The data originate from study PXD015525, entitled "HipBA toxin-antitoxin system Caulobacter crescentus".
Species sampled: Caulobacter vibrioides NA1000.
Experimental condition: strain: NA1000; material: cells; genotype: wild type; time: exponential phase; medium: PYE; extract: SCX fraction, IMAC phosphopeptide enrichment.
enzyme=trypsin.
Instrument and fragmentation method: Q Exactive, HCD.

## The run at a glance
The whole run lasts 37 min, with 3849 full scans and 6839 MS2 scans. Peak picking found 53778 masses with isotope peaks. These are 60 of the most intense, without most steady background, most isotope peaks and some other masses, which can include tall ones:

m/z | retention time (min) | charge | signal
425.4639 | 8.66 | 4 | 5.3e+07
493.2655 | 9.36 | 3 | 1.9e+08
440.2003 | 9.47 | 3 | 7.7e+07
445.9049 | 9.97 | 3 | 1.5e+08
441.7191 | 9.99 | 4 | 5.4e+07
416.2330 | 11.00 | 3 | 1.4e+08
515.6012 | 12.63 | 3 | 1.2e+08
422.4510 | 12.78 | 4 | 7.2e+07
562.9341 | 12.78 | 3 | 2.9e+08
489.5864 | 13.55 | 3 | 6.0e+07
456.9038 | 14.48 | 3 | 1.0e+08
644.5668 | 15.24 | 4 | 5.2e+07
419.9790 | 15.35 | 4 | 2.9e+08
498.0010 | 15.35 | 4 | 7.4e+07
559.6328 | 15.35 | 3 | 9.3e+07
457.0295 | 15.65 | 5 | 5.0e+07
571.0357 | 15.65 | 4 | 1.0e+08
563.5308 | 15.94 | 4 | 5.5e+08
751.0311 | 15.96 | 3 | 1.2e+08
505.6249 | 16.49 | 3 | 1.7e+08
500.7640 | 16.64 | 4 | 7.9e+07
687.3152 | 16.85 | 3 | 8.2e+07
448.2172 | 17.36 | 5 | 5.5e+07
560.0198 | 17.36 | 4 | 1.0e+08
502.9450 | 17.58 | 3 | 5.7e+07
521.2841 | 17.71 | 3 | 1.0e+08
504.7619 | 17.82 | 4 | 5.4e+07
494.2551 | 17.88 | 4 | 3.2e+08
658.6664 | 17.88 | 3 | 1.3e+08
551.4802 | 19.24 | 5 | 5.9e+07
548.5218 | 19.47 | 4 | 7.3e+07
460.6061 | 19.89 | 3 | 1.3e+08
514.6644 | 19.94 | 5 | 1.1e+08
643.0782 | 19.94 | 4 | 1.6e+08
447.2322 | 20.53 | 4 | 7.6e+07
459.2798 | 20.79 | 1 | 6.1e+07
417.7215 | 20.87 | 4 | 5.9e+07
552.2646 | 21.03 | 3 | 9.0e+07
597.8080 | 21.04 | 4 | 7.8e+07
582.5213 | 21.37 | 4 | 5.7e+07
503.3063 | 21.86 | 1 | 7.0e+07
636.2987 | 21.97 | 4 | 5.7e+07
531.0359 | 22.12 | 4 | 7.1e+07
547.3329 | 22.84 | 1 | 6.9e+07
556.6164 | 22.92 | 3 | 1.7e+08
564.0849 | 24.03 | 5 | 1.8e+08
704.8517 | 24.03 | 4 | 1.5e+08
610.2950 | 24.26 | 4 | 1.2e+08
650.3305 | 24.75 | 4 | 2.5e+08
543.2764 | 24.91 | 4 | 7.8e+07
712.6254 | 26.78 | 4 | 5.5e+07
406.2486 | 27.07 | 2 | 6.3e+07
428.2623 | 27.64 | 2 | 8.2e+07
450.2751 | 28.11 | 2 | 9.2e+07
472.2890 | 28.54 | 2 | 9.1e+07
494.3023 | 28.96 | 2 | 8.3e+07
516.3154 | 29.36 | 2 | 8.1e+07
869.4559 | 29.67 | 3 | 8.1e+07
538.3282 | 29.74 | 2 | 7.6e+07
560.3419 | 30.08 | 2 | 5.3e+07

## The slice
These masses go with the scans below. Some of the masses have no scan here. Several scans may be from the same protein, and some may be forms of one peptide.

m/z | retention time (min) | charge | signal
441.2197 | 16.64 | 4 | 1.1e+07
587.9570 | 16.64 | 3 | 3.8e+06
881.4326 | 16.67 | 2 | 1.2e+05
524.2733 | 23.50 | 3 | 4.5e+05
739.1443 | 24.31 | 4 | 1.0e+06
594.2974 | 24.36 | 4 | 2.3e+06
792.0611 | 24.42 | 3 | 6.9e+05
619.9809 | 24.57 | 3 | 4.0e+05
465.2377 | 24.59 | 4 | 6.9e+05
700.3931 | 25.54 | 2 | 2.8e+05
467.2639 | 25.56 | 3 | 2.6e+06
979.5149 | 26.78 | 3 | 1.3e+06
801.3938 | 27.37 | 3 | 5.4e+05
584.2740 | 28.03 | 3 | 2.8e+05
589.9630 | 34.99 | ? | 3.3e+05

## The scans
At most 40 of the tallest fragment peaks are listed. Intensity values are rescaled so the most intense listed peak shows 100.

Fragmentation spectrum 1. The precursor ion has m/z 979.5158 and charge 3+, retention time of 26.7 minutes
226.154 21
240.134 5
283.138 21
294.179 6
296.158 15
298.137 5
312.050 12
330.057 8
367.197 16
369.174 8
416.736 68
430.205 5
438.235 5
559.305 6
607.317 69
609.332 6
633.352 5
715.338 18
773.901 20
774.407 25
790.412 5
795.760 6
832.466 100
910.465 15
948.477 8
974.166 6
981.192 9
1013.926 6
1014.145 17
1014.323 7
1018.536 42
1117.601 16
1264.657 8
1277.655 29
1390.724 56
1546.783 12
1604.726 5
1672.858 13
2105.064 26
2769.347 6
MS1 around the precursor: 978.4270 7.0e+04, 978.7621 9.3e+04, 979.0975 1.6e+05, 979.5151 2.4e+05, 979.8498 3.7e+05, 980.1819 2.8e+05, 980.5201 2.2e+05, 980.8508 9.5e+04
Fragment matches: y5 at 607.317, y7 at 832.466, y7²⁺ at 416.736, y9 at 1018.536, y10 at 1117.601, y10²⁺ at 559.305, y11 at 1264.657, y14 at 1546.783, y14²⁺ at 773.901, b3 at 296.158, b4 at 367.197, b5 at 438.235, b13 at 1277.655, b14 at 1390.724, b17 at 1672.858, b18²⁺ at 910.465, b21 at 2105.064, internal PK at 226.154, internal PAN at 283.138, internal PAE at 298.137, internal PANF at 430.205, y14²⁺ isotope at 774.407
Top candidate: [Gln->pyro-Glu]-QAIAADSALRPAEIPANFVADPKPAYTR [high, 90%]
Source protein: Peptidase, M14 family (CCNA_00313, A0A0H3C5L8)

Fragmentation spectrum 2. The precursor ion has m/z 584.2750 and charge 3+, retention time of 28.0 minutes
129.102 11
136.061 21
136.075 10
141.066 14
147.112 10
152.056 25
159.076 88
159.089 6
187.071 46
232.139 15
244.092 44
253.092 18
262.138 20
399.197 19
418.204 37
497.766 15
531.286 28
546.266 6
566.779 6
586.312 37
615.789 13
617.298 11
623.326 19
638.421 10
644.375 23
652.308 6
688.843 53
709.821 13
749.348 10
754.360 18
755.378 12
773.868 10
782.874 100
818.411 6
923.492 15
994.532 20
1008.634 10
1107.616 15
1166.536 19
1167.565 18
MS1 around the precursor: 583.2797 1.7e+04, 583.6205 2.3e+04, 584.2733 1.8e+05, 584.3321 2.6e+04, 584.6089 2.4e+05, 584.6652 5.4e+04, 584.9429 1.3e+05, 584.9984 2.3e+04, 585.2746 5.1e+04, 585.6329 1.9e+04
Fragment matches: y1 at 147.112, y2 at 262.138, y3 at 399.197, y4 at 546.266, y5 at 617.298, y9²⁺ at 566.779, y10²⁺ at 623.326, y11²⁺ at 688.843, y12²⁺ at 754.360, y13²⁺ at 782.874, b2 at 187.071, b3 at 244.092, y1-H2O at 129.102, y13-H2O²⁺ at 773.868, a2 at 159.076, internal HD at 253.092
Top candidate: DAGMMLLRDMAFHDK [very high, 99%]
Source protein: Peptidase, M14 family (CCNA_00313, A0A0H3C5L8)
Likely also present: NVRVPIEDALLLGEGR, 3+, precursor 584.33. Ions: y2 at 232.139, y4 at 418.204, y5 at 531.286, y6 at 644.375, b8 at 923.492, b9 at 994.532, b10 at 1107.616

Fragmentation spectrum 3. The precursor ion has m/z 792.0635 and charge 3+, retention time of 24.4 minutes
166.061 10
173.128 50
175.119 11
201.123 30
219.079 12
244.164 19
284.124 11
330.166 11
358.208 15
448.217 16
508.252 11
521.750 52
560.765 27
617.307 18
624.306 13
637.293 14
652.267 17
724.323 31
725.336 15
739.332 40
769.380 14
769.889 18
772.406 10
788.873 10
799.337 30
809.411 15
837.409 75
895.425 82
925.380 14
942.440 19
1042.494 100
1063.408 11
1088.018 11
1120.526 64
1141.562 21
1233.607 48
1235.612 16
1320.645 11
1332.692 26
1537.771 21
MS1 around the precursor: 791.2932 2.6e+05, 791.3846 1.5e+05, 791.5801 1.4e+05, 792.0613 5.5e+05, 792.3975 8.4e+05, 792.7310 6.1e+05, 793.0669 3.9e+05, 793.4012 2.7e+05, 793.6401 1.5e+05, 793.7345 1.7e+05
Fragment matches: y2 at 244.164, y3 at 358.208, y5 at 624.306, y6 at 739.332, y8 at 895.425, y8²⁺ at 448.217, y9 at 1042.494, y9²⁺ at 521.750, y10 at 1141.562, y14 at 1537.771, y14²⁺ at 769.380, b2 at 201.123, b3 at 330.166, b7 at 724.323, b8 at 837.409, b11 at 1120.526, b11²⁺ at 560.765, b12 at 1233.607, b12²⁺ at 617.307, b16-H2O²⁺ at 809.411, a2 at 173.128, internal PGE at 284.124
Top candidate: SLEAEGHIPGELVFGVDEHNPK [very high, 99%]
Source protein: Peptidase, M14 family (CCNA_00313, A0A0H3C5L8)

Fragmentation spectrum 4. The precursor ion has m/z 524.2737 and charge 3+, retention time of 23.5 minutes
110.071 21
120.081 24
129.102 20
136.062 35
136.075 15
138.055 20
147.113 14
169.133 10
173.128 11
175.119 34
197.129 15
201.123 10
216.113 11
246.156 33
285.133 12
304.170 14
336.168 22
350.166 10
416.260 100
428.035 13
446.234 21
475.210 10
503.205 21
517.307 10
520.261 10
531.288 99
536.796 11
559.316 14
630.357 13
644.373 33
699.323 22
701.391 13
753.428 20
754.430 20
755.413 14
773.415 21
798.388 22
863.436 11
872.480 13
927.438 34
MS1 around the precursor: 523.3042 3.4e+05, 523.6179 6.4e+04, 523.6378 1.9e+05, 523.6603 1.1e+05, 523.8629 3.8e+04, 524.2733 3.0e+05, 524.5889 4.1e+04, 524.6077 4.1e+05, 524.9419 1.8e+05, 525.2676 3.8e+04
Fragment matches: y1 at 175.119, y2 at 246.156, y4 at 416.260, y5 at 531.288, y6 at 644.373, y7 at 773.415, y8 at 872.480, b4 at 503.205, b6 at 699.323, b6²⁺ at 350.166, b7 at 798.388, b8 at 927.438, b8-CH4SO at 863.436, a4 at 475.210, internal PV-CO at 169.133, internal PV at 197.129, internal FH at 285.133, immonium H at 110.071, immonium F at 120.081
Top candidate: AM[Oxidation]FHPVVEIDGIAR [very high, 99%]
Source protein: NAD-specific glutamate dehydrogenase GdhZ (gdhZ, A0A0H3C571)
Likely also present: TVERPAVIAAIAEAR, 3+, precursor 522.97. Ions: b2 at 201.123, y4 at 446.234, y5 at 559.316, y6 at 630.357, y7 at 701.391, b7 at 753.428

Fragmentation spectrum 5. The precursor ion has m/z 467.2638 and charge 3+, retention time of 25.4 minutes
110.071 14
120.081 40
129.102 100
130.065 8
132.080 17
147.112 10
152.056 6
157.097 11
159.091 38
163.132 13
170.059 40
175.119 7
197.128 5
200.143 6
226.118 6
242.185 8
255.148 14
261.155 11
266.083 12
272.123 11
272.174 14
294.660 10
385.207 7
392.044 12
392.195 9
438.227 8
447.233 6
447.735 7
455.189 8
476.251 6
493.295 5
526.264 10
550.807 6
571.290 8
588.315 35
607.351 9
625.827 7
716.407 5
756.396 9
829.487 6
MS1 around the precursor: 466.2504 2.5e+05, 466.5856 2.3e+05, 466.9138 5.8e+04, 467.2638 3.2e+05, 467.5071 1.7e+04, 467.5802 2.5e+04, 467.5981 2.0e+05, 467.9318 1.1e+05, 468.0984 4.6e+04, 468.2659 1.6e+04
Fragment matches: y1 at 147.112, y2 at 261.155, y3 at 392.195, y5 at 588.315, y5²⁺ at 294.660, y6 at 716.407, y7 at 829.487, y9²⁺ at 493.295, y10²⁺ at 550.807, y11²⁺ at 607.351, b5 at 571.290, y1-H2O at 129.102, a2 at 272.174, internal DGV at 272.123, internal LDGV at 385.207, immonium W at 159.091
Top candidate: WLDGVLKPVMNK [very high, 99%]
Source protein: Peptidase, M14 family (CCNA_00313, A0A0H3C5L8)

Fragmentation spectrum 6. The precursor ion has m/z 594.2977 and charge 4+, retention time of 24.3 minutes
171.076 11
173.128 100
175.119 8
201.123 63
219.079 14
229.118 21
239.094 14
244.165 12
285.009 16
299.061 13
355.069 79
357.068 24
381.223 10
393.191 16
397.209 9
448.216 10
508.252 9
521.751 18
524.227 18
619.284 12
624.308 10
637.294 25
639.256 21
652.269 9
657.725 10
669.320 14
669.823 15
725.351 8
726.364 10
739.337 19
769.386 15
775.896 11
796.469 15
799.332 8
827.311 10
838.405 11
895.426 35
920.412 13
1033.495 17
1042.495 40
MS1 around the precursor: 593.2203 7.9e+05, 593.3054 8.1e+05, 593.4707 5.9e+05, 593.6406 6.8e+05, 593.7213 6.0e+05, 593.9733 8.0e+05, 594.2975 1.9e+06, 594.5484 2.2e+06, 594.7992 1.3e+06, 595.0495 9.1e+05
Same neutral mass as scan 3, at another charge and at about the same time. Shared peaks include that scan's y2, y5, y6, y8, y8²⁺, y9, y9²⁺ and y14²⁺.
Fragment matches: y2 at 244.165, y5 at 624.308, y6 at 739.337, y7 at 838.405, y8 at 895.426, y8²⁺ at 448.216, y9 at 1042.495, y9²⁺ at 521.751, y14²⁺ at 769.386, y20³⁺ at 725.351, b2 at 201.123, a2 at 173.128, internal IPGE at 397.209
Top candidate: SLEAEGHIPGELVFGVDEHNPK [high, 90%]
Source protein: Peptidase, M14 family (CCNA_00313, A0A0H3C5L8)

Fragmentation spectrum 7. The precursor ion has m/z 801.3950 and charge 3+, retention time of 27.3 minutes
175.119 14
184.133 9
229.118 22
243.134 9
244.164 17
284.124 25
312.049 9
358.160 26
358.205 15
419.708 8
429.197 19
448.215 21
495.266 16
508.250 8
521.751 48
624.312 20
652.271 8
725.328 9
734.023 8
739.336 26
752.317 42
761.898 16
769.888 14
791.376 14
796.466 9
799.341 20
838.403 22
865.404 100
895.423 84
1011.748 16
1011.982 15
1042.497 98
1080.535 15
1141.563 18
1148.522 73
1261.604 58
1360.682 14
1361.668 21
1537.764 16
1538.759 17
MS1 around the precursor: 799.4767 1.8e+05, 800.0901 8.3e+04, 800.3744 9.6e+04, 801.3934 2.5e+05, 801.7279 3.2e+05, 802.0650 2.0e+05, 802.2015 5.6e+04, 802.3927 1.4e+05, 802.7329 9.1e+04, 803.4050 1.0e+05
Against scan 3, this peptide measures about 27.99 Da heavier. Shared peaks include scan 3's y5, y6, y8, y8²⁺, y9, y9²⁺, y10 and y14. Moved by the same mass: that scan's b2 to 229.118, b3 to 358.160, b7 to 752.317, b8 to 865.404, b11 to 1148.522.
Fragment matches: y2 at 244.164, y3 at 358.205, y4 at 495.266, y5 at 624.312, y6 at 739.336, y7 at 838.403, y7²⁺ at 419.708, y8 at 895.423, y8²⁺ at 448.215, y9 at 1042.497, y9²⁺ at 521.751, y10 at 1141.563, y14 at 1537.764, b2 at 229.118, b3 at 358.160, b4 at 429.197, b7 at 752.317, b8 at 865.404, b11 at 1148.522, b12 at 1261.604, b13 at 1360.682, internal LE at 243.134, internal PGE at 284.124, y14 isotope at 1538.759
Top candidate: [Formyl]-SLEAEGHIPGELVFGVDEHNPK [high, 90%]
Source protein: Peptidase, M14 family (CCNA_00313, A0A0H3C5L8)

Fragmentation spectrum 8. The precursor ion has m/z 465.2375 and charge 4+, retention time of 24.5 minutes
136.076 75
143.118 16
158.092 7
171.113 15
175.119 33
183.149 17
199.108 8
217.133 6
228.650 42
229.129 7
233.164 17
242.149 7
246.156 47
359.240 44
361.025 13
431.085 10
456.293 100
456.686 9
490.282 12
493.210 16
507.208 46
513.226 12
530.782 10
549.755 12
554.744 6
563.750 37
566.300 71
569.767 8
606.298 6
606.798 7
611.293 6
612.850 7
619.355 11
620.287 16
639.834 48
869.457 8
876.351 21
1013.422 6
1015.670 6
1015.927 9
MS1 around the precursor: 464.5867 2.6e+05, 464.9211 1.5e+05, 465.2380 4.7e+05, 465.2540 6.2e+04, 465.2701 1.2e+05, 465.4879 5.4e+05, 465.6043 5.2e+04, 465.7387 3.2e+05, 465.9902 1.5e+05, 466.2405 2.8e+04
Fragment matches: y1 at 175.119, y2 at 246.156, y3 at 359.240, y4 at 456.293, y4²⁺ at 228.650, y5 at 619.355, b2 at 199.108, b7 at 876.351, b8²⁺ at 507.208, b9²⁺ at 563.750, b10²⁺ at 620.287, y1-NH3 at 158.092, y2-NH3 at 229.129, b9-H2O²⁺ at 554.744, b10-H2O²⁺ at 611.293, a2 at 171.113, immonium Y at 136.076
Top candidate: TPFYDDHHLLYPIAR [very high, 99%]
Source protein: Peptidase, M14 family (CCNA_00313, A0A0H3C5L8)

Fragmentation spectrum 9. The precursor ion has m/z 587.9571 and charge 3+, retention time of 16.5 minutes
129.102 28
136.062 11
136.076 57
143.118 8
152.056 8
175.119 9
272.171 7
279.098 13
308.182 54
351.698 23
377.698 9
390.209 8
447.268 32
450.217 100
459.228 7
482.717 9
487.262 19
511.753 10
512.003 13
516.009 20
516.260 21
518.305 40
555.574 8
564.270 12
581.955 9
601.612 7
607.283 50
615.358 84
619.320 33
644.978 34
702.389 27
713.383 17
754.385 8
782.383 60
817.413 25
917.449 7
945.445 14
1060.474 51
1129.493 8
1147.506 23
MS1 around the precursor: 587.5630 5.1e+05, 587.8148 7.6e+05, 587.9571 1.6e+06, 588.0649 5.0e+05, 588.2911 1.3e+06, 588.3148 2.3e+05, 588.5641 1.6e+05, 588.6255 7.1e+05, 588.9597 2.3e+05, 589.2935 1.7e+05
Fragment matches: y4 at 447.268, y5 at 518.305, y6 at 615.358, y6²⁺ at 308.182, y7 at 702.389, y7²⁺ at 351.698, y8 at 817.413, b5 at 619.320, b6 at 782.383, b7 at 945.445, b8 at 1060.474, b9 at 1147.506, y1-H2O at 129.102, b9-H2O at 1129.493, a2 at 143.118, a6 at 754.385, a7 at 917.449, parent-H2O³⁺ at 581.955, internal YD at 279.098, immonium Y at 136.076
Top candidate: GIRYEYYDSPASGRK [very high, 99%]
Source protein: Peptidase, M14 family (CCNA_00313, A0A0H3C5L8)

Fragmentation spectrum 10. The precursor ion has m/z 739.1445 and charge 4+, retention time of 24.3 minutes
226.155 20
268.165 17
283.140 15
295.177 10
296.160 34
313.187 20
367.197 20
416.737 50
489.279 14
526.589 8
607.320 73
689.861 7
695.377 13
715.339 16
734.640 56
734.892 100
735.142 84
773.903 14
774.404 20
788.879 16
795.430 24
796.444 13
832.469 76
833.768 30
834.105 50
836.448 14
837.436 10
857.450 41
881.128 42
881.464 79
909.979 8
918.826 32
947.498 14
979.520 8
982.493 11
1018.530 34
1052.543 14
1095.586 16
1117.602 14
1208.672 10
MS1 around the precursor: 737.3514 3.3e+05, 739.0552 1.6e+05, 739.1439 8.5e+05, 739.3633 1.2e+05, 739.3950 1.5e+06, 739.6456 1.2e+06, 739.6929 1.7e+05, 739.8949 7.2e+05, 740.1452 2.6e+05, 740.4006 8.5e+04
Compared with scan 1, the neutral mass is about 17.02 Da heavier. Recurring here: scan 1's y5, y7, y7²⁺, y9, y10 and y14²⁺. Shifted by that mass: scan 1's b3 to 313.187.
Fragment matches: y5 at 607.320, y7 at 832.469, y7²⁺ at 416.737, y8 at 947.498, y9 at 1018.530, y10 at 1117.602, y12²⁺ at 689.861, y14²⁺ at 773.903, y22³⁺ at 795.430, y23³⁺ at 833.768, y24³⁺ at 857.450, y25³⁺ at 881.128, y26³⁺ at 918.826, b3 at 313.187, b3-H2O at 295.177, b3-NH3 at 296.160, b4-NH3 at 367.197, b14-H2O²⁺ at 695.377, b17-H2O²⁺ at 836.448, b18-H2O²⁺ at 909.979, b21-H2O²⁺ at 1052.543, parent-H2O⁴⁺ at 734.640, parent-NH3⁴⁺ at 734.892, internal PK at 226.155, internal PAN at 283.140, parent-NH3⁴⁺ isotope at 735.142, y14²⁺ isotope at 774.404, y23³⁺ isotope at 834.105, y25³⁺ isotope at 881.464
Top candidate: QAIAADSALRPAEIPANFVADPKPAYTR [high, 90%]
Source protein: Peptidase, M14 family (CCNA_00313, A0A0H3C5L8)

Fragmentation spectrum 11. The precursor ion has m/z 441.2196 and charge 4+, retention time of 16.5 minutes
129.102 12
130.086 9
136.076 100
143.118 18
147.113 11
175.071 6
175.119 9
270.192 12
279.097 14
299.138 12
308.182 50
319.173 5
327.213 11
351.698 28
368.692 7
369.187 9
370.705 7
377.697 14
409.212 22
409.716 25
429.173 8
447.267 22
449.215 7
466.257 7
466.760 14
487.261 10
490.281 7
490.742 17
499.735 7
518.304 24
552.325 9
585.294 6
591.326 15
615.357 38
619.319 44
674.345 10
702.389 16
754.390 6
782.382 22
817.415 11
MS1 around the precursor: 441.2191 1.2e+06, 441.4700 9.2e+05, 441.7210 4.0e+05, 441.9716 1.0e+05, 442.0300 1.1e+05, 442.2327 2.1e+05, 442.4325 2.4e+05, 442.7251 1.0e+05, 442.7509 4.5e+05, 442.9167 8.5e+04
Same neutral mass as scan 9, in a different charge state and at about the same time. Shared peaks include that scan's b6, y4, y5, y6, y6²⁺, y7, y7²⁺ and y8.
Fragment matches: y1 at 147.113, y4 at 447.267, y5 at 518.304, y6 at 615.357, y6²⁺ at 308.182, y7 at 702.389, y7²⁺ at 351.698, y8 at 817.415, y8²⁺ at 409.212, y9²⁺ at 490.742, b3 at 327.213, b4 at 490.281, b5 at 619.319, b6 at 782.382, y1-H2O at 129.102, y1-NH3 at 130.086, a2 at 143.118, a5 at 591.326, a6 at 754.390, internal IR at 270.192, internal YD at 279.097, internal RYE at 449.215, immonium Y at 136.076
Top candidate: GIRYEYYDSPASGRK [very high, 99%]
Source protein: Peptidase, M14 family (CCNA_00313, A0A0H3C5L8)

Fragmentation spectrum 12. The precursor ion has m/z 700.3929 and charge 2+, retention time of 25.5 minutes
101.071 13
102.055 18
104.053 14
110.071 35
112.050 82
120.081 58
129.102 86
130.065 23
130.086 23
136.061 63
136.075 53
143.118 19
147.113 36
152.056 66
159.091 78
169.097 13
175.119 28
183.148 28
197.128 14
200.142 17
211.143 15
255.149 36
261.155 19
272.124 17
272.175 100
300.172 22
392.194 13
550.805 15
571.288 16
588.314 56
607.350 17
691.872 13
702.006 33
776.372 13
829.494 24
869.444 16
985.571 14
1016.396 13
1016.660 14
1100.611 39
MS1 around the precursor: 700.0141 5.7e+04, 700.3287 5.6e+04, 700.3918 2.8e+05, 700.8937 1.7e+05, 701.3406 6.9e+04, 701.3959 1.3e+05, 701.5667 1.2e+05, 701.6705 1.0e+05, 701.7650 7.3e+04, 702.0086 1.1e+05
Same neutral mass as scan 5, in a different charge state and at about the same time. Shared peaks include that scan's b5, y1, y2, y3, y5, y7, y10²⁺ and y11²⁺.
Fragment matches: y1 at 147.113, y2 at 261.155, y3 at 392.194, y5 at 588.314, y7 at 829.494, y9 at 985.571, y10 at 1100.611, y10²⁺ at 550.805, y11²⁺ at 607.350, b2 at 300.172, b5 at 571.288, y1-H2O at 129.102, y1-NH3 at 130.086, a2 at 272.175, parent-NH3²⁺ at 691.872, internal DGV at 272.124, immonium M at 104.053, immonium W at 159.091
Top candidate: WLDGVLKPVMNK [very high, 99%]
Source protein: Peptidase, M14 family (CCNA_00313, A0A0H3C5L8)

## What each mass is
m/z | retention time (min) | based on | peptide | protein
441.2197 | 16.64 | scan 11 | GIRYEYYDSPASGRK | Peptidase, M14 family (A0A0H3C5L8)
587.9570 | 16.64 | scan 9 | GIRYEYYDSPASGRK | Peptidase, M14 family (A0A0H3C5L8)
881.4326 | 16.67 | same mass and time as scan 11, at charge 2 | GIRYEYYDSPASGRK | Peptidase, M14 family (A0A0H3C5L8)
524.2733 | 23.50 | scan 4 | AM[Oxidation]FHPVVEIDGIAR | gdhZ
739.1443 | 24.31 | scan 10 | QAIAADSALRPAEIPANFVADPKPAYTR | Peptidase, M14 family (A0A0H3C5L8)
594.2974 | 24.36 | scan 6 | SLEAEGHIPGELVFGVDEHNPK | Peptidase, M14 family (A0A0H3C5L8)
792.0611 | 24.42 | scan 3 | SLEAEGHIPGELVFGVDEHNPK | Peptidase, M14 family (A0A0H3C5L8)
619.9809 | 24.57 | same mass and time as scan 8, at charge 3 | TPFYDDHHLLYPIAR | Peptidase, M14 family (A0A0H3C5L8)
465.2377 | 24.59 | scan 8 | TPFYDDHHLLYPIAR | Peptidase, M14 family (A0A0H3C5L8)
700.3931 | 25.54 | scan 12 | WLDGVLKPVMNK | Peptidase, M14 family (A0A0H3C5L8)
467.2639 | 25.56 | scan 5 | WLDGVLKPVMNK | Peptidase, M14 family (A0A0H3C5L8)
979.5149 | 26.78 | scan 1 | [Gln->pyro-Glu]-QAIAADSALRPAEIPANFVADPKPAYTR | Peptidase, M14 family (A0A0H3C5L8)
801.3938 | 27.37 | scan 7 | [Formyl]-SLEAEGHIPGELVFGVDEHNPK | Peptidase, M14 family (A0A0H3C5L8)
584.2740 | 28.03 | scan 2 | DAGMMLLRDMAFHDK | Peptidase, M14 family (A0A0H3C5L8)
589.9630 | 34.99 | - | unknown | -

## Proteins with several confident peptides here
- Scans 1, 2, 3, 5, 6, 7, 8, 9, 10, 11 and 12: 6 peptides of Peptidase, M14 family (CCNA_00313, A0A0H3C5L8). These scans cover residues 136-150, 260-293, 355-382, 386-400 and 591-605 of its 609 residues.